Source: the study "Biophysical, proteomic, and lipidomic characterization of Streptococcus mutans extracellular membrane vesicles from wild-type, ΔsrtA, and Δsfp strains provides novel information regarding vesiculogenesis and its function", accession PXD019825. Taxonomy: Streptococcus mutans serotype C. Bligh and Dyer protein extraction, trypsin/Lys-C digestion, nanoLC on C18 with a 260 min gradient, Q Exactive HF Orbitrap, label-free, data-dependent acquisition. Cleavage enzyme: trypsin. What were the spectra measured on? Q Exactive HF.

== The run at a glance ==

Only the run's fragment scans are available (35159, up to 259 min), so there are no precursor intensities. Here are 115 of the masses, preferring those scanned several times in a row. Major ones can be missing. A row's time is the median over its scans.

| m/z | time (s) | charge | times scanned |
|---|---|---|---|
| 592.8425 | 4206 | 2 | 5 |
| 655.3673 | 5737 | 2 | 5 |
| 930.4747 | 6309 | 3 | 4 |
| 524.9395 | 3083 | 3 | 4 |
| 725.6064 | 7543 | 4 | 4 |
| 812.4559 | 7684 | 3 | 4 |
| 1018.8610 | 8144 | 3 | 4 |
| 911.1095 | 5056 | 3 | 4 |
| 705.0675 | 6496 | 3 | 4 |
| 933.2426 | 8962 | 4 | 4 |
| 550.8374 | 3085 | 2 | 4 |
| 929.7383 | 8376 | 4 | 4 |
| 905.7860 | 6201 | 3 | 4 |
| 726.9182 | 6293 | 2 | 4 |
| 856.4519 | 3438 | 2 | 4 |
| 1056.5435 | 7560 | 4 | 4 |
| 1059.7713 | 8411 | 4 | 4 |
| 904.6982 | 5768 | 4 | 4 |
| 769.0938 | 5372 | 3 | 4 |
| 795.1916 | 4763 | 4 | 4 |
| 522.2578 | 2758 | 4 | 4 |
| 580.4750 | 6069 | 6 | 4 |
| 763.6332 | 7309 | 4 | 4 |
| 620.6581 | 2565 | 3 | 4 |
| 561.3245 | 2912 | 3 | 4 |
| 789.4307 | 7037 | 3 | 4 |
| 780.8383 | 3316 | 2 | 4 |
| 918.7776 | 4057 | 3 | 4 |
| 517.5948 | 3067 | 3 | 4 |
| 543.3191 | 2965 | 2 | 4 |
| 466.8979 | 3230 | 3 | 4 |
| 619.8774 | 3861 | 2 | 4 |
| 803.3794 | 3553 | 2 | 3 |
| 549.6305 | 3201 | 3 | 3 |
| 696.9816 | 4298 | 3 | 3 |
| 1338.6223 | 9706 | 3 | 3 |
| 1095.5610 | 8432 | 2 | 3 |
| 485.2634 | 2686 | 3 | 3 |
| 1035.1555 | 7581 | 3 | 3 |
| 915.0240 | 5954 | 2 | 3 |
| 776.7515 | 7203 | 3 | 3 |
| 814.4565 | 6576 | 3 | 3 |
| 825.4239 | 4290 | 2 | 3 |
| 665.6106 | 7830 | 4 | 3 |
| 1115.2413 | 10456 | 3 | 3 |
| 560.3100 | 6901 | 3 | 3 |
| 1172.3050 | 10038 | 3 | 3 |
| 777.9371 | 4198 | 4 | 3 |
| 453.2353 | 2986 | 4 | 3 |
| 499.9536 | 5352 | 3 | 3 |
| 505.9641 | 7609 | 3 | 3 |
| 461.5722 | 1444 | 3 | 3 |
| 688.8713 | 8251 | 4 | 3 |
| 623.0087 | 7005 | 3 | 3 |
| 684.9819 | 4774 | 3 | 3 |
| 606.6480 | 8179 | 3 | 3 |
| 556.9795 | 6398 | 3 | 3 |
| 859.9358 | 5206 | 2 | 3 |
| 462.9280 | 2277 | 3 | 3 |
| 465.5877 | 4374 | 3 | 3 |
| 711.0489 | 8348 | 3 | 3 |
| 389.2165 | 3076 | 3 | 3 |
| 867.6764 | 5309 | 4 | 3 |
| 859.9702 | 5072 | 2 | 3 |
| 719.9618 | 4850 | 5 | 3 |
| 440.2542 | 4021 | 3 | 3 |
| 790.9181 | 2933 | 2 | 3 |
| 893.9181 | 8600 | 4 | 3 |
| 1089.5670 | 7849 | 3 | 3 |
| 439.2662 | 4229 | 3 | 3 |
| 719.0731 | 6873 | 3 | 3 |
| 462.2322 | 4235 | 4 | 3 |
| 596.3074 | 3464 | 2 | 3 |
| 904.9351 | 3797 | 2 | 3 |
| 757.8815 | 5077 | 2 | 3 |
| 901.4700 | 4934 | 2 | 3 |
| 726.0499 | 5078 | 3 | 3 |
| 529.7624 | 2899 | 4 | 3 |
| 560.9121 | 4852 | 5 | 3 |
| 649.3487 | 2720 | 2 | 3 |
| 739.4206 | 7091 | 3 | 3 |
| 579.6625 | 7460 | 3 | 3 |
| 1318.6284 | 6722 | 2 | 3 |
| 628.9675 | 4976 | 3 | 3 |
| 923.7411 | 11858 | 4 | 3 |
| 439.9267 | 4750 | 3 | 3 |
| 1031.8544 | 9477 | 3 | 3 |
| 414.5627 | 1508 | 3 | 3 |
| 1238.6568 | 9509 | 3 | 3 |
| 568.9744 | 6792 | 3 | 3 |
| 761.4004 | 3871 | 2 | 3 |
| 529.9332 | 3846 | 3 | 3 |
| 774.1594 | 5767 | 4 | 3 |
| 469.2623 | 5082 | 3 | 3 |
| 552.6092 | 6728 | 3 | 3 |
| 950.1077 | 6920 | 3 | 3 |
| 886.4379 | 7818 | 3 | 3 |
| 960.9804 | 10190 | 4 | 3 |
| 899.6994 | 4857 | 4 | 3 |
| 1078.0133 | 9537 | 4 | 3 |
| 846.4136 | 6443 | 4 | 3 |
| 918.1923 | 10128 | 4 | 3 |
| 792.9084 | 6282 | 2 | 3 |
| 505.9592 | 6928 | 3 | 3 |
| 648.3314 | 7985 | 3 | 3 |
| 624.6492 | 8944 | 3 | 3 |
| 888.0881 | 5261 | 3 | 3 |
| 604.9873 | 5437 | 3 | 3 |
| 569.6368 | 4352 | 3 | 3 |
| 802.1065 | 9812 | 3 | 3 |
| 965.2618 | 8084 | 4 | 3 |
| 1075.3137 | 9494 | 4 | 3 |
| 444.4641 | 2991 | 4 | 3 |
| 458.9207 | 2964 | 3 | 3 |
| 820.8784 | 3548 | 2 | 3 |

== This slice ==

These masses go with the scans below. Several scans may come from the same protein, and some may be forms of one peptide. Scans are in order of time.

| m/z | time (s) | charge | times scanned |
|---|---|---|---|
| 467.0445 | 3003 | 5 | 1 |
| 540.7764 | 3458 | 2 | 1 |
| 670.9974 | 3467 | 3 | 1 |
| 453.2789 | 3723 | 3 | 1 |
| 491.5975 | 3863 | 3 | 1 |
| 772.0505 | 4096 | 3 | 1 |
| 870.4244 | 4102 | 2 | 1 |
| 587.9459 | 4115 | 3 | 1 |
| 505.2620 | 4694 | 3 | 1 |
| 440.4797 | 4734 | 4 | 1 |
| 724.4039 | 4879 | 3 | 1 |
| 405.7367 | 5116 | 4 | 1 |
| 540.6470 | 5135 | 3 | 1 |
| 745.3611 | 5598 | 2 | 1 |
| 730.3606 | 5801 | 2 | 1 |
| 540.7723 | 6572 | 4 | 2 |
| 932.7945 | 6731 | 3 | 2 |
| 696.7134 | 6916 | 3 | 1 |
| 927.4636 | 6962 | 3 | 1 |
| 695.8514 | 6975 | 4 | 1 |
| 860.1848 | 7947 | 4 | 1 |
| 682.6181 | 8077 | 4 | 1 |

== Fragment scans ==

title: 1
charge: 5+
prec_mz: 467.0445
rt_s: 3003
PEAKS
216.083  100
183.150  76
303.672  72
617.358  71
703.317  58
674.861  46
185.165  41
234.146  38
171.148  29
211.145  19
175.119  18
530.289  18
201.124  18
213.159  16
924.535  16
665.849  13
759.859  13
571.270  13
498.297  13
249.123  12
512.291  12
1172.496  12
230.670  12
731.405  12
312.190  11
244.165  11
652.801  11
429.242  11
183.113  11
Peak identities: b5 at 617.358 | y12^2+ at 703.317 | y2 at 234.146 | y13^2+ at 759.859 | y10^2+ at 571.270 | int(PIT) at 312.190 | y11^2+ at 652.801
Best candidate: FKLVEVPITYHDRPEGSESK [90%]
From: Uncharacterized protein (Q8KZ89)

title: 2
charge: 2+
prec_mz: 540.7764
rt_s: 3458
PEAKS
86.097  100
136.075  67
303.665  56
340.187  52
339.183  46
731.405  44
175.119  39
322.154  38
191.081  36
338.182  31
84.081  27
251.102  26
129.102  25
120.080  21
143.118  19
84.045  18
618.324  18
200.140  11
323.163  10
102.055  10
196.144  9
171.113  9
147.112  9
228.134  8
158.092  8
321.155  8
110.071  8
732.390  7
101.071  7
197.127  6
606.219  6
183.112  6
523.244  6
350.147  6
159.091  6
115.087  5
Peak identities: imm L/I at 86.097 | imm Y at 136.075 | y6 at 731.405 | y1 at 175.119 | a2 at 322.154 | imm E-18 at 84.045 | y5 at 618.324 | int(IN-28) at 200.140 | imm E at 102.055 | int(IN) at 228.134 | y1-17 at 158.092 | b2 at 350.147 | imm W at 159.091
Best candidate: YWINVTER [50%]
From: GNAT family N-acetyltransferase (IGS65_001265, A0AAX1K2X2), if the peptide is right

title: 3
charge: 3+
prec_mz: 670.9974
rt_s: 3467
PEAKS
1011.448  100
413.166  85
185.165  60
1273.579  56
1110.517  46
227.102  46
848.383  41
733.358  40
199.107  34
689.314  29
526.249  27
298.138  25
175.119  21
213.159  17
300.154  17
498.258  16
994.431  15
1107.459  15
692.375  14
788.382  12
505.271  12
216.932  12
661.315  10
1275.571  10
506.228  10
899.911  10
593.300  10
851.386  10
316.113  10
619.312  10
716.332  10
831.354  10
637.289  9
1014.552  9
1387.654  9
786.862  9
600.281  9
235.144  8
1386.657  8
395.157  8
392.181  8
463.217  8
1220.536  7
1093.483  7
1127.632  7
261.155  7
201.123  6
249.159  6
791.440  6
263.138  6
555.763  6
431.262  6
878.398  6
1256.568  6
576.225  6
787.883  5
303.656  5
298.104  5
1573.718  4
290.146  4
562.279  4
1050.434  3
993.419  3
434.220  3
Peak identities: y8 at 1011.448 | int(PEAD) at 413.166 | a2 at 185.165 | y10 at 1273.579 | y9 at 1110.517 | int(PE) at 227.102 | y7 at 848.383 | y6 at 733.358 | int(PE-28) at 199.107 | int(PEADIY) at 689.314 | int(PEADI) at 526.249 | int(PEA) at 298.138 | y1 at 175.119 | b2 at 213.159 | int(ADI) at 300.154 | y8-17 at 994.431 | y4 at 505.271 | y8^2+ at 506.228 | y15^2+ at 899.911 | y14^2+ at 851.386 | int(EAD) at 316.113 | y5 at 619.312 | y6-17 at 716.332 | y7-17 at 831.354 | y10^2+ at 637.289 | y11 M+1 at 1387.654 | y13^2+ at 786.862 | y15^3+ at 600.281 | int(YV-28) at 235.144 | y11 at 1386.657 | int(DIY) at 392.181 | int(ADIY) at 463.217 | y9-17 at 1093.483 | int(YV) at 263.138 | y9^2+ at 555.763 | y10-17 at 1256.568 | int(EAD-18) at 298.104 | y2 at 290.146
Best candidate: VLPEADIYVYDNNSKDR [99%]
From: Uncharacterized protein (Q8KZ89)

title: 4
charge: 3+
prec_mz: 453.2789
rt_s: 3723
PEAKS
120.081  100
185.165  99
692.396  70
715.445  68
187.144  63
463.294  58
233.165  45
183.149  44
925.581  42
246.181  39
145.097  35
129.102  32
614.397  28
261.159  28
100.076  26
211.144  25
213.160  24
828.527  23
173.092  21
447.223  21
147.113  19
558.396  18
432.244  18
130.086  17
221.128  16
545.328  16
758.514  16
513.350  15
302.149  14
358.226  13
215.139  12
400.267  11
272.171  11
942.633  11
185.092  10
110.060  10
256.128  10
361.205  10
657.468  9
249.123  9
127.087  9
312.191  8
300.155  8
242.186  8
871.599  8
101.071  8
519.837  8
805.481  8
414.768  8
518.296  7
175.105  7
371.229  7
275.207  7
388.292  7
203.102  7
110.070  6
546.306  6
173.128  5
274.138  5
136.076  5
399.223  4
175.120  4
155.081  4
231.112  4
Peak identities: imm F at 120.081 | y6 at 715.445 | y8^2+ at 463.294 | y8 at 925.581 | a2 at 145.097 | y5 at 614.397 | y7 at 828.527 | b2 at 173.092 | y4 at 513.350 | b3-18 at 302.149 | y6^2+ at 358.226 | y3 at 400.267 | y2 at 272.171 | int(PLT) at 312.191 | y9^2+ at 519.837 | y7^2+ at 414.768 | y1 at 175.120 | b2-18 at 155.081
Best candidate: ATFLPLTTIKPR [99%]
From: Chromosome partition protein Smc (smc, Q7ZAL0)
Likely also present: VIFLADVK (2+, m/z 452.78): y1 at 147.113 | b2 at 213.160 | y2 at 246.181 | y3 at 361.205 | y4 at 432.244 | y5 at 545.328 | y6 at 692.396 | y7 at 805.481

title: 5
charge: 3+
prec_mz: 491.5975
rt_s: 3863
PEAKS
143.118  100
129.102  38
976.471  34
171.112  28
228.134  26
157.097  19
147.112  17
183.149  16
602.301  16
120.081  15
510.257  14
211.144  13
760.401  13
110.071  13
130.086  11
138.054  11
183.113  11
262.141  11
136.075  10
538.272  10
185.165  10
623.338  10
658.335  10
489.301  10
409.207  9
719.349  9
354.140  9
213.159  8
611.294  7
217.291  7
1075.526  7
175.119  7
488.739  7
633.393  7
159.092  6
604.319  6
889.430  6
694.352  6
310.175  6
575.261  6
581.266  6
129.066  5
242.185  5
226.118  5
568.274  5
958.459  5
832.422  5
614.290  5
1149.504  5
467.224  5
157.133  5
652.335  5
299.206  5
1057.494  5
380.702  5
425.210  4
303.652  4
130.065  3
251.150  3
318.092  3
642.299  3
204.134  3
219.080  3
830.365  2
Peak identities: a2 at 143.118 | y1-18 at 129.102 | y8 at 976.471 | b2 at 171.112 | int(VGA) at 228.134 | int(VG) at 157.097 | y1 at 147.112 | y11^2+ at 602.301 | imm F at 120.081 | y4 at 510.257 | y6 at 760.401 | imm H at 110.071 | y1-17 at 130.086 | y2 at 262.141 | y9^2+ at 538.272 | int(IV-28) at 185.165 | y5 at 623.338 | y3 at 409.207 | int(SEH) at 354.140 | int(IV) at 213.159 | y8^2+ at 488.739 | y7 at 889.430 | int(GA) at 129.066 | a3 at 242.185 | y8-18 at 958.459 | b9-18 at 832.422 | int(SEHL) at 467.224 | y6^2+ at 380.702 | int(HL) at 251.150
Best candidate: GIVGAVSEHLTFDK [99%]
From: Chromosome partition protein Smc (smc, Q7ZAL0)

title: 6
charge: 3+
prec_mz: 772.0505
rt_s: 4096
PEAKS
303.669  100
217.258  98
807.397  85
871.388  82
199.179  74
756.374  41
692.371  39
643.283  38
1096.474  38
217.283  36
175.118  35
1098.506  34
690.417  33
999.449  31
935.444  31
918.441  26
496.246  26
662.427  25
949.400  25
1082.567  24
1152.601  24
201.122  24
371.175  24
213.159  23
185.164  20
Peak identities: y7-64 at 807.397 | y7 at 871.388 | a2 at 199.179 | y6 at 756.374 | y6-64 at 692.371 | y5 at 643.283 | y1 at 175.118 | y9-64 at 1098.506 | b6 at 690.417 | y8 at 999.449 | y8-64 at 935.444 | y4 at 496.246 | a6 at 662.427 | b10 at 1152.601
Best candidate: LLVNHLYQGNYQDIM[Oxidation]TGYR [90%]
From: Uncharacterized protein (Q8KZ89)

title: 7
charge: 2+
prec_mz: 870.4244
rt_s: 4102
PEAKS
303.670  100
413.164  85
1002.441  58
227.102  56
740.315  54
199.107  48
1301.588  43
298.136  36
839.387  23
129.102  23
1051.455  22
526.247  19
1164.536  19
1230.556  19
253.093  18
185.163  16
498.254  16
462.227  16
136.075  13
Relative to scan 3, this peptide measures about 271.14 Da lighter. Moved by the same mass: that scan's y6 to 462.227 (y4 here), y8 to 740.315 (y6 here), y9 to 839.387 (y7 here), y10 to 1002.441 (y8 here).
Peak identities: int(PEAD) at 413.164 | y8 at 1002.441 | y6 at 740.315 | y11 at 1301.588 | int(PEA) at 298.136 | y7 at 839.387 | y1-18 at 129.102 | int(PEADI) at 526.247 | y10 at 1230.556 | a2 at 185.163 | y4 at 462.227 | imm Y at 136.075
Best candidate: VLPEADIYVYDNNSK [90%]
From: Uncharacterized protein (Q8KZ89)

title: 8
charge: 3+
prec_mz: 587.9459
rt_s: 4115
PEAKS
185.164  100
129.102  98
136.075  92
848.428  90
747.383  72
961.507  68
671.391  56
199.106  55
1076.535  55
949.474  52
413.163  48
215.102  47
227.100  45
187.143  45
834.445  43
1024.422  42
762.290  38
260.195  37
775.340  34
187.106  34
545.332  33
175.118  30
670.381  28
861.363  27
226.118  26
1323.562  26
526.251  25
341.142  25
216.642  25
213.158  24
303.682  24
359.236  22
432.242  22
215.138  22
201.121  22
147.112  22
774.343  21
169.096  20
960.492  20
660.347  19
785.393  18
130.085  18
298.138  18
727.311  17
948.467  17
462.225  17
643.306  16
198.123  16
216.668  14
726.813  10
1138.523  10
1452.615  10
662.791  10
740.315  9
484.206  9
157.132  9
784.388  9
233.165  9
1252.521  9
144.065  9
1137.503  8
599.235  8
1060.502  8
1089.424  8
Relative to scan 7, the neutral mass is about 21.98 Da heavier. Shared peaks include that scan's y4. Shifted by that mass: that scan's y6 to 762.290, y7 to 861.363, y8 to 1024.422, y10 to 1252.521, y11 to 1323.562.
Peak identities: a2 at 185.164 | y1-18 at 129.102 | imm Y at 136.075 | int(PEAD) at 413.163 | y8 at 1024.422 | y6 at 762.290 | y13^2+ at 775.340 | y7 at 861.363 | y11 at 1323.562 | b2 at 213.158 | y1 at 147.112 | y1-17 at 130.085 | int(PEA) at 298.138 | y12^2+ M+1 at 727.311 | y4 at 462.225 | y12^2+ at 726.813 | y12 at 1452.615 | y10 at 1252.521 | y9 at 1137.503 | y5 at 599.235
Best candidate: VLPEADIYVYDNNSK, carrying a sodium ion in place of a proton (+21.982 Da) at an undetermined site [90%]
From: Uncharacterized protein (Q8KZ89)

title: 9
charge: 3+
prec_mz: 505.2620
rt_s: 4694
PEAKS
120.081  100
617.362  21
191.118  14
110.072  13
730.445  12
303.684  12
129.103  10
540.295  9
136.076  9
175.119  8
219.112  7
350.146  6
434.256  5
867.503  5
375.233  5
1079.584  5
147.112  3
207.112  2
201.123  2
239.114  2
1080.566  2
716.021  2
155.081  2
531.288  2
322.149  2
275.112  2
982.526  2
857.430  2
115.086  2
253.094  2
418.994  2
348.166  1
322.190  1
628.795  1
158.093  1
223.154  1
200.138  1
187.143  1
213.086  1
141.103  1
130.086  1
Peak identities: imm F at 120.081 | y5 at 617.362 | a2 at 191.118 | imm H at 110.072 | y6 at 730.445 | y9^2+ at 540.295 | y1 at 175.119 | b2 at 219.112 | int(PDH) at 350.146 | y7^2+ at 434.256 | y7 at 867.503 | y3 at 375.233 | y9 at 1079.584 | int(SL) at 201.123 | y9-18^2+ at 531.288 | y8 at 982.526 | int(DH) at 253.094 | y1-17 at 158.093 | int(DP) at 213.086
Best candidate: FATDPDHIIESLR [99%]
From: Chromosome partition protein Smc (smc, Q7ZAL0)

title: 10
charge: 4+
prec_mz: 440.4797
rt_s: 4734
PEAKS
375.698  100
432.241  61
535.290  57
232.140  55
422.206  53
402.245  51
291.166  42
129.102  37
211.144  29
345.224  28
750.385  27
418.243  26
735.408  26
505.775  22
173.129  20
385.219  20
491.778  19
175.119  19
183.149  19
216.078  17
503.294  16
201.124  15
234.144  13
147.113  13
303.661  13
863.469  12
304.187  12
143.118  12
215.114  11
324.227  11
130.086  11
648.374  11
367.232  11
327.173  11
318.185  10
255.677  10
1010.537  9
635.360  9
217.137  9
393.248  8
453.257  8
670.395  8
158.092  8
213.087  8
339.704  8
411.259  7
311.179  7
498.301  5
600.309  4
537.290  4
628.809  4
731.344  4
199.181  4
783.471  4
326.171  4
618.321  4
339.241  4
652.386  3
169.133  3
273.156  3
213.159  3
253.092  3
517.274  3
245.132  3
Peak identities: b6^2+ at 375.698 | b7^2+ at 432.241 | y2 at 232.140 | y4 at 402.245 | y3 at 345.224 | b6 at 750.385 | b8^2+ at 505.775 | b3 at 385.219 | y1 at 175.119 | y5 at 503.294 | b7 at 863.469 | y2-17 at 215.114 | b5^2+ at 318.185 | b8 at 1010.537 | b5 at 635.360 | y1-17 at 158.092 | b4 at 498.301 | y6-18 at 600.309 | b10^2+ at 628.809 | y7-18 at 731.344 | y6 at 618.321 | int(HD) at 253.092
Best candidate: LRDIHDLFMDTGLGR [99%]
From: Chromosome partition protein Smc (smc, Q7ZAL0)
Likely also present: MKPLISIIMGSK (3+, m/z 439.93): y1 at 147.113 | y2 at 234.144 | y3 at 291.166 | y4 at 422.206 | y5 at 535.290 | y6 at 648.374 | b6 at 670.395 | y7 at 735.408

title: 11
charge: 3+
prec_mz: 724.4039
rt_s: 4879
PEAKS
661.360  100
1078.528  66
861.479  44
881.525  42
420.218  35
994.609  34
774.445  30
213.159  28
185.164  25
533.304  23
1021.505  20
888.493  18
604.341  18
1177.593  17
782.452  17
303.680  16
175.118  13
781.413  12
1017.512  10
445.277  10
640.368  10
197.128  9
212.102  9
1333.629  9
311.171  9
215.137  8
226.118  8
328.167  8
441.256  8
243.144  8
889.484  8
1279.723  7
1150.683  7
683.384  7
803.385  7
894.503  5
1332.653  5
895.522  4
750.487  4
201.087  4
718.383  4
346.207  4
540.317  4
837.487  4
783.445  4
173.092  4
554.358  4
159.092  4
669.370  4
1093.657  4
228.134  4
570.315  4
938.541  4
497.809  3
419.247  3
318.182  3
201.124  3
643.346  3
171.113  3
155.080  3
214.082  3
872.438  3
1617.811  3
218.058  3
Peak identities: y7 at 661.360 | y11 at 1078.528 | y9 at 861.479 | b8 at 881.525 | y4 at 420.218 | b9 at 994.609 | y8 at 774.445 | b2 at 213.159 | a2 at 185.164 | y5 at 533.304 | y10 at 1021.505 | y6 at 604.341 | y12 at 1177.593 | y1 at 175.118 | int(PV) at 197.128 | int(PVM) at 328.167 | int(NK) at 243.144 | b7 at 750.487 | int(PVMIV) at 540.317 | b5 at 554.358 | b9^2+ at 497.809 | int(SL) at 201.124 | y7-18 at 643.346 | int(LG) at 171.113 | int(GC[Carbamidomethyl]) at 218.058
Best candidate: VLVNKPVMIVGC[Carbamidomethyl]SLGALGTSR [99%]
From: NADPH-dependent FMN reductase-like domain-containing protein (SMU_179, Q8DW89)

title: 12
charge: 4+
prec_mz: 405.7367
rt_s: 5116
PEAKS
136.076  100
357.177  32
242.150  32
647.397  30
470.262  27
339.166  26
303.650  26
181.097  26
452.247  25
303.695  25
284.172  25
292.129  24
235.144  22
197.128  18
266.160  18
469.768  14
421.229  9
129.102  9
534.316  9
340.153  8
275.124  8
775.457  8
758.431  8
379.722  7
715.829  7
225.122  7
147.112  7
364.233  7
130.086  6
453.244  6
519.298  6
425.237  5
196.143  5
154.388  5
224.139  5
Peak identities: imm Y at 136.076 | b3 at 357.177 | b2 at 242.150 | y5 at 647.397 | b4 at 470.262 | b3-18 at 339.166 | b4-18 at 452.247 | y2 at 284.172 | int(YQ) at 292.129 | y2-18 at 266.160 | y7^2+ at 469.768 | y3 at 421.229 | y1-18 at 129.102 | y4 at 534.316 | b3-17 at 340.153 | int(HH) at 275.124 | y6 at 775.457 | y6-17 at 758.431 | y6-17^2+ at 379.722 | b2-17 at 225.122 | y1 at 147.112 | int(ILH) at 364.233 | y1-17 at 130.086 | y8^2+ at 519.298 | b2-18 at 224.139
Best candidate: QLDLLVYQILHHK [99%]
From: Chromosome partition protein Smc (smc, Q7ZAL0)

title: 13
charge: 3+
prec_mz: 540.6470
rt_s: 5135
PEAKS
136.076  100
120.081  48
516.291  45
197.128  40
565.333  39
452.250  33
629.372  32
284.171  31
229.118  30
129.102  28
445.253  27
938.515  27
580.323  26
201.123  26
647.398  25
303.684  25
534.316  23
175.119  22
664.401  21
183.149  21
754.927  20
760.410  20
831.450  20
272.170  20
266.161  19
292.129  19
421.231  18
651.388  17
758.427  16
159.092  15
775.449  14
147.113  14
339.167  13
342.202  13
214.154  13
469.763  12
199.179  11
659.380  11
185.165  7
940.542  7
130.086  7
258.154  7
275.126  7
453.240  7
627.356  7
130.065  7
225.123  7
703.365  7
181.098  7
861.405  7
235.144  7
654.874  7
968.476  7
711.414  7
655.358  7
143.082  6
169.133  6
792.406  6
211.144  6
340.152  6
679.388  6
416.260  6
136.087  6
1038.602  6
Same neutral mass as scan 12, in a different charge state and at about the same time. Recurring here: scan 12's y1, y2, y3, y4, y5, y6 and y7^2+.
Peak identities: imm Y at 136.076 | b5-18 at 565.333 | b4-18 at 452.250 | y2 at 284.171 | y1-18 at 129.102 | y7 at 938.515 | y5 at 647.398 | y4 at 534.316 | b6-18 at 664.401 | y2-18 at 266.161 | y3 at 421.231 | y6-17 at 758.427 | y6 at 775.449 | y1 at 147.113 | b3-18 at 339.167 | int(LDL) at 342.202 | a2 at 214.154 | y7^2+ at 469.763 | y1-17 at 130.086 | b4-17 at 453.240 | b2-17 at 225.123 | b3-17 at 340.152
Best candidate: QLDLLVYQILHHK [99%]
From: Chromosome partition protein Smc (smc, Q7ZAL0)

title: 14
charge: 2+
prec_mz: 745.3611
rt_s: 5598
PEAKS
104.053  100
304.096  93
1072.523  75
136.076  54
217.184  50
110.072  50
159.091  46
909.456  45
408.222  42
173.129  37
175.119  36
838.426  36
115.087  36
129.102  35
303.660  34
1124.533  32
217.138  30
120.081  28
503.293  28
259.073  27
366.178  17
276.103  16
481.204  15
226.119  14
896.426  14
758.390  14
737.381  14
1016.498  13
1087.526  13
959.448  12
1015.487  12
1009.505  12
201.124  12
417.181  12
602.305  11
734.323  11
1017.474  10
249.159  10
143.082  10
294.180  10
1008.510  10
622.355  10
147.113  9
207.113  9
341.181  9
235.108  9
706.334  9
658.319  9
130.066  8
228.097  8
Compared with scan 10, the neutral mass is about 269.18 Da lighter. The peaks in common include scan 10's y1 and y5. Shifted by that mass: scan 10's b5 to 366.178 (b3 here), b6 to 481.204 (b4 here).
Peak identities: imm M at 104.053 | imm H at 110.072 | y1 at 175.119 | y10 at 1124.533 | imm F at 120.081 | y5 at 503.293 | b3 at 366.178 | b4 at 481.204 | y8 at 896.426 | y9 at 1009.505 | a2 at 201.124
Best candidate: DIHDLFMDTGLGR [90%]
From: Chromosome partition protein Smc (smc, Q7ZAL0)

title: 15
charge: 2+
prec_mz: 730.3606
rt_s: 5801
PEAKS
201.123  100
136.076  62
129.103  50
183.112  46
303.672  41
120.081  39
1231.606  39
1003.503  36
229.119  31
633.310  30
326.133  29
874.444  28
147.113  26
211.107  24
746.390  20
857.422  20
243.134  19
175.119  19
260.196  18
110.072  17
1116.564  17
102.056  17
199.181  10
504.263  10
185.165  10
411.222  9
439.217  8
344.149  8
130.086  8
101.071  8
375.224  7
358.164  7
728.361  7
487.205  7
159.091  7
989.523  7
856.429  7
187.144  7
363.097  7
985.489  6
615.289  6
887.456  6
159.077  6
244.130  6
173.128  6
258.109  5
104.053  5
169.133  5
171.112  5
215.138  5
Peak identities: a2 at 201.123 | y1-18 at 129.103 | y10 at 1231.606 | y8 at 1003.503 | b2 at 229.119 | y5 at 633.310 | b3-18 at 326.133 | y7 at 874.444 | y1 at 147.113 | b2-18 at 211.107 | y6 at 746.390 | y7-17 at 857.422 | int(LE) at 243.134 | y2 at 260.196 | y9 at 1116.564 | a1 at 102.056 | y4 at 504.263 | b4-18 at 439.217 | b3 at 344.149 | y1-17 at 130.086 | imm Q at 101.071 | y3 at 375.224 | int(DLE) at 358.164 | int(LEED) at 487.205 | y7-18 at 856.429 | y8-18 at 985.489 | y5-18 at 615.289 | int(EQ) at 258.109 | int(LE-28) at 215.138
Best candidate: EVDLEQLEEDLK [99%]
From: Chromosome partition protein Smc (smc, Q7ZAL0)

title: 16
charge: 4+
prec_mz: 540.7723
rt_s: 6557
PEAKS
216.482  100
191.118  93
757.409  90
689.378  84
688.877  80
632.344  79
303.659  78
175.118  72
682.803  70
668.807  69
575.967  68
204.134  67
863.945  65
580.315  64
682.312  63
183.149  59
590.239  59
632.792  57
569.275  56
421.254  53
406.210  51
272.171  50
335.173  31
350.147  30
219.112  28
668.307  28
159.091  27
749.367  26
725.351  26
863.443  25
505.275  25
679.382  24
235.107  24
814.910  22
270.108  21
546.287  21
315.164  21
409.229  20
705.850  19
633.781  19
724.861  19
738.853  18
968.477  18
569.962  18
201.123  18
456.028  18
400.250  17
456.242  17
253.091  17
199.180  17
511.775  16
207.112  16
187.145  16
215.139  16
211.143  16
Against scan 9, the neutral mass is about 646.30 Da heavier. Recurring here: scan 9's b2 and y1. Shifted by that mass, divided by the ion's charge: scan 9's y7^2+ to 757.409 (y12^2+ here), y9^2+ to 863.443 (y14^2+ here).
Peak identities: a2 at 191.118 | y12^2+ at 757.409 | y11^2+ M+1 at 689.378 | y11^2+ at 688.877 | y1 at 175.118 | y14^3+ at 575.967 | y3 at 421.254 | int(PDH) at 350.147 | b2 at 219.112 | y14^2+ at 863.443 | y12^3+ at 505.275
Best candidate: FATDPDHIIESLREDFVR [90%]
From: Chromosome partition protein Smc (smc, Q7ZAL0)

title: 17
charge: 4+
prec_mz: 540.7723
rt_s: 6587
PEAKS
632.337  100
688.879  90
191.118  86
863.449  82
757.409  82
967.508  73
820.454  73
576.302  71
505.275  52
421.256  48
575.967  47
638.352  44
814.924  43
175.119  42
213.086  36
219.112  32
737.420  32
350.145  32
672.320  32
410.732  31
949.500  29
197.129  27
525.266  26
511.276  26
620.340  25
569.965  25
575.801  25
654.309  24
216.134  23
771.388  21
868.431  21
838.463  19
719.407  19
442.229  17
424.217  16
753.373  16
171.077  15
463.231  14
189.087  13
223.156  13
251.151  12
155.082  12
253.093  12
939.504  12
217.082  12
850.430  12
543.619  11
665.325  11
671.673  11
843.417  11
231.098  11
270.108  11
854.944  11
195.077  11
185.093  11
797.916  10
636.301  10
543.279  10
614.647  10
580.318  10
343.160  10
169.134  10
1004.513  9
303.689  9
The same precursor as scan 16. Recurring here: that scan's b2, y1, y3, y11^2+, y12^2+, y12^3+, y14^2+ and y14^3+.
Peak identities: y10^2+ at 632.337 | y11^2+ at 688.879 | a2 at 191.118 | y14^2+ at 863.449 | y12^2+ at 757.409 | y14^3+ M+1 at 576.302 | y12^3+ at 505.275 | y3 at 421.256 | y14^3+ at 575.967 | y13^2+ at 814.924 | y1 at 175.119 | int(DP) at 213.086 | b2 at 219.112 | int(PDH) at 350.145 | y8^2+ at 511.276 | y9^2+ at 575.801 | int(PDHI) at 463.231 | int(TD-28) at 189.087 | int(HI-28) at 223.156 | int(HI) at 251.151 | int(DH) at 253.093 | int(TD) at 217.082 | y13^3+ at 543.619 | y5 at 665.325 | y17^3+ at 671.673 | y14-17^2+ at 854.944 | int(DP-28) at 185.093 | y8-17 at 1004.513
Best candidate: FATDPDHIIESLREDFVR [99%]
From: Chromosome partition protein Smc (smc, Q7ZAL0)

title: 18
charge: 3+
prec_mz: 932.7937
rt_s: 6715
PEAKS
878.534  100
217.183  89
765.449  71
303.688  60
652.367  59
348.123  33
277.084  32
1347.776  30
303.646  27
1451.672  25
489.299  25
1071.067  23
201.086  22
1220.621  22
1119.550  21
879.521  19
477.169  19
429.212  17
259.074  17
Peak identities: y7 at 878.534 | y6 at 765.449 | y5 at 652.367 | b3 at 348.123 | int(EM[Oxidation]) at 277.084 | y11 at 1347.776 | y4 at 489.299 | b2 at 201.086 | b4 at 477.169 | int(EM[Oxidation]-18) at 259.074
Best candidate: AEM[Oxidation]EYQQSESHLQELVLLYTQLK [90%]
From: Chromosome partition protein Smc (smc, Q7ZAL0)

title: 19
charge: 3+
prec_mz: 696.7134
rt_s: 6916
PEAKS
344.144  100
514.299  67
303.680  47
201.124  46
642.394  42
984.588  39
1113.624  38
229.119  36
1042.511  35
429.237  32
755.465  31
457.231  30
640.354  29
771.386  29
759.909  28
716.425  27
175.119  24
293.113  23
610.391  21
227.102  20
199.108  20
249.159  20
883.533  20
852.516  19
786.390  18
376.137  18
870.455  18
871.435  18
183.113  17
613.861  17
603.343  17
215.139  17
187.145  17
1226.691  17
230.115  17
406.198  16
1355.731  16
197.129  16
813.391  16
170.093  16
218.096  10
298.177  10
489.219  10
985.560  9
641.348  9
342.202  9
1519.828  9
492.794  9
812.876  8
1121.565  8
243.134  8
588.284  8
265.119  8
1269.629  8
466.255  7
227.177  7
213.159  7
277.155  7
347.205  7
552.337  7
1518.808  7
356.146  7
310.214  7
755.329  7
Peak identities: b3 at 344.144 | y4 at 514.299 | a2 at 201.124 | y5 at 642.394 | y8 at 984.588 | y9 at 1113.624 | b2 at 229.119 | a4 at 429.237 | y6 at 755.465 | b4 at 457.231 | y12^2+ at 759.909 | y1 at 175.119 | int(YE) at 293.113 | int(IY-28) at 249.159 | y7 at 883.533 | y10^2+ at 613.861 | int(EL-28) at 215.139 | y10 at 1226.691 | int(TQ) at 230.115 | int(IYE) at 406.198 | y11 at 1355.731 | int(DII) at 342.202 | y8^2+ at 492.794 | int(EL) at 243.134 | int(YE-28) at 265.119 | int(II) at 227.177 | int(IY) at 277.155 | y12 at 1518.808
Best candidate: LDDIIYELETQIKPLER [99%]
From: Chromosome partition protein Smc (smc, Q7ZAL0)
Likely also present: TAKPVILEPM[Oxidation]MLVTITVPEENLGDVMGHVTAR (5+, m/z 696.37): y3 at 347.205 | b6 at 610.391 | y6 at 640.354 | y7 at 771.386 | b8 at 852.516 | y8 at 870.455 | y10 at 1042.511 | y12 at 1269.629

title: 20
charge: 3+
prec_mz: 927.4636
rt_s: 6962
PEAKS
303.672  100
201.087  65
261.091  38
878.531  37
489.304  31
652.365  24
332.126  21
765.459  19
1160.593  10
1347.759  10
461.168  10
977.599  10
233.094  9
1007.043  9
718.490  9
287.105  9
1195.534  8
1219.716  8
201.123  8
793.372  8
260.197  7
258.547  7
Compared with scan 18, the neutral mass is about 15.99 Da lighter. Shared peaks include that scan's b2, y4, y5, y6 and y7. Shifted by that mass: scan 18's b3 to 332.126, b4 to 461.168.
Peak identities: b2 at 201.087 | int(EM) at 261.091 | y7 at 878.531 | y4 at 489.304 | y5 at 652.365 | b3 at 332.126 | y6 at 765.459 | y19^2+ at 1160.593 | b4 at 461.168 | y8 at 977.599 | int(EM-28) at 233.094 | y10 at 1219.716 | y2 at 260.197
Best candidate: AEMEYQQSESHLQELVLLYTQLK [90%]
From: Chromosome partition protein Smc (smc, Q7ZAL0)

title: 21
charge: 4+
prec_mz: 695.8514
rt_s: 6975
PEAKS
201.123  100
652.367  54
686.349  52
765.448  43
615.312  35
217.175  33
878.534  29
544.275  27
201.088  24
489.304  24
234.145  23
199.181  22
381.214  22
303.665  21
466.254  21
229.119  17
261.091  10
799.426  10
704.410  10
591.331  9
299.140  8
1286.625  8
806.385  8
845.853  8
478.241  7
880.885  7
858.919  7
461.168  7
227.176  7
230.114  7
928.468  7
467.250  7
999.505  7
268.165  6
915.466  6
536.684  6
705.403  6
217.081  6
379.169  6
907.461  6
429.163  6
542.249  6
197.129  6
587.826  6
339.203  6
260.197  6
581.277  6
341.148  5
The same neutral mass as scan 20, in a different charge state and at about the same time. The peaks in common include that scan's b2, b4, y2, y4, y5, y6 and y7.
Peak identities: y5 at 652.367 | y6 at 765.448 | y7 at 878.534 | b2 at 201.088 | y4 at 489.304 | b14^2+ at 845.853 | b4 at 461.168 | y2 at 260.197
Best candidate: AEMEYQQSESHLQELVLLYTQLK [90%]
From: Chromosome partition protein Smc (smc, Q7ZAL0)
Likely also present: DIPGSHVLIKDNLNPSDEIKTDAAELAAYFSK (5+, m/z 695.16): b2 at 229.119 | y2 at 234.145 | y3 at 381.214 | y4 at 544.275 | y5 at 615.312 | y6 at 686.349 | y12 at 1286.625

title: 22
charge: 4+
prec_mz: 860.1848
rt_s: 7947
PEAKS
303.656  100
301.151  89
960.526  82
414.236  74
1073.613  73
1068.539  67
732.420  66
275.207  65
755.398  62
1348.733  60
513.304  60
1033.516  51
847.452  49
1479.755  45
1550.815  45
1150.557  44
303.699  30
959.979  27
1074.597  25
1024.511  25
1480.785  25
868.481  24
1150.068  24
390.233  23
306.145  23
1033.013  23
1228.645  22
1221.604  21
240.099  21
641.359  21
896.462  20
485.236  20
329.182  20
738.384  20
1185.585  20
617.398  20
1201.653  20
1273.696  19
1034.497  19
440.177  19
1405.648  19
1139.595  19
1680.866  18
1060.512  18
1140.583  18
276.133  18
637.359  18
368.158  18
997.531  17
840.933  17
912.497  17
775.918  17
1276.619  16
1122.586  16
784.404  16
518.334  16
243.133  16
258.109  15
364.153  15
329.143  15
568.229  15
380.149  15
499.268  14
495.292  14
Peak identities: b3 at 301.151 | y8 at 960.526 | b4 at 414.236 | y9 at 1073.613 | y18^2+ at 1068.539 | y6 at 732.420 | y2 at 275.207 | b7 at 755.398 | y11 at 1348.733 | b5 at 513.304 | y17^2+ M+1 at 1033.516 | y7 at 847.452 | y13 at 1550.815 | y16-17^2+ at 959.979 | y17-17^2+ at 1024.511 | b8 at 868.481 | y19^2+ at 1150.068 | y3 at 390.233 | int(AAY) at 306.145 | y17^2+ at 1033.013 | int(EQ-18) at 240.099 | b6 at 641.359 | int(QNLE) at 485.236 | b7-17 at 738.384 | y20^2+ at 1185.585 | y5 at 617.398 | b11 at 1139.595 | int(FQ) at 276.133 | b9 at 997.531 | y13^2+ at 775.918 | y22-18^2+ at 1276.619 | b11-17 at 1122.586 | y4 at 518.334 | int(LE) at 243.133 | int(EQ) at 258.109 | int(YAE) at 364.153 | int(AEQ) at 329.143 | b5-18 at 495.292
Best candidate: TAQLVQNLEAAYAEQQEAMFQLLDDVKDKK [99%]
From: Chromosome partition protein Smc (smc, Q7ZAL0)

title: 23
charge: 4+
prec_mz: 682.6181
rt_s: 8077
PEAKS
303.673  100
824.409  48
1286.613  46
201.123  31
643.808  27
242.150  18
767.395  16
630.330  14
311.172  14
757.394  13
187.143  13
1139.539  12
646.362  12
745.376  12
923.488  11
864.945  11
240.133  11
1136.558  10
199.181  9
Peak identities: y8 at 824.409 | y12 at 1286.613 | int(VT) at 201.123 | y12^2+ at 643.808 | b2 at 242.150 | y7 at 767.395 | y6 at 630.330 | b7-17 at 757.394 | y11 at 1139.539 | y9 at 923.488
Best candidate: LQTIFGNLLGVTAIFDTVGHANQAAR [90%]
From: Chromosome partition protein Smc (smc, Q7ZAL0)

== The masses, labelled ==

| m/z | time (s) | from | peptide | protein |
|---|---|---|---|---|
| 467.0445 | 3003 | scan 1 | FKLVEVPITYHDRPEGSESK | Uncharacterized protein (Q8KZ89) |
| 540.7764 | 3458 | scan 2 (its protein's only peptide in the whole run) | YWINVTER (uncertain) | GNAT family N-acetyltransferase (A0AAX1K2X2), if the peptide is right (rests on one peptide) |
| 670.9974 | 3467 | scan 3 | VLPEADIYVYDNNSKDR | Uncharacterized protein (Q8KZ89) |
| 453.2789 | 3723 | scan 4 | ATFLPLTTIKPR | smc |
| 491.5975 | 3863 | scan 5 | GIVGAVSEHLTFDK | smc |
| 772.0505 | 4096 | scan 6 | LLVNHLYQGNYQDIM[Oxidation]TGYR | Uncharacterized protein (Q8KZ89) |
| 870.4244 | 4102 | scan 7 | VLPEADIYVYDNNSK | Uncharacterized protein (Q8KZ89) |
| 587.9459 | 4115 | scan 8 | VLPEADIYVYDNNSK and a sodium ion in place of a proton (+21.982 Da), position not fixed by the fragments | Uncharacterized protein (Q8KZ89) |
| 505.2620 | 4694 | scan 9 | FATDPDHIIESLR | smc |
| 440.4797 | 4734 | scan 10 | LRDIHDLFMDTGLGR | smc |
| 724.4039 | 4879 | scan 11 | VLVNKPVMIVGC[Carbamidomethyl]SLGALGTSR | NADPH-dependent FMN reductase-like domain-containing protein (Q8DW89) |
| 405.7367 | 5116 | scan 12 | QLDLLVYQILHHK | smc |
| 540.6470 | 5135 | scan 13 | QLDLLVYQILHHK | smc |
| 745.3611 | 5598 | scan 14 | DIHDLFMDTGLGR | smc |
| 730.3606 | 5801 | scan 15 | EVDLEQLEEDLK | smc |
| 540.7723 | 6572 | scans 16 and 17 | FATDPDHIIESLREDFVR | smc |
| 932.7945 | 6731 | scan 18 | AEM[Oxidation]EYQQSESHLQELVLLYTQLK | smc |
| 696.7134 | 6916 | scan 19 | LDDIIYELETQIKPLER | smc |
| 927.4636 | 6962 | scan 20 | AEMEYQQSESHLQELVLLYTQLK | smc |
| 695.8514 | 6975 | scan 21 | AEMEYQQSESHLQELVLLYTQLK | smc |
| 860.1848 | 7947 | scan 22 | TAQLVQNLEAAYAEQQEAMFQLLDDVKDKK | smc |
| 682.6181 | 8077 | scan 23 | LQTIFGNLLGVTAIFDTVGHANQAAR | smc |

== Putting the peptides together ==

- Scans 1, 3, 6, 7 and 8: 4 peptides of Uncharacterized protein (Q8KZ89). These scans cover residues 28-44, 137-155 and 187-206 of its 312 residues.
- Scans 4, 5, 9, 10, 12, 13, 14, 15, 16, 17, 18, 19, 20, 21, 22 and 23: 12 peptides of Chromosome partition protein Smc (smc, Q7ZAL0). These scans cover residues 121-135, 191-207, 226-238, 343-354, 370-387, 458-487, 519-532, 572-583, 613-638 and 729-751 of its 1178 residues.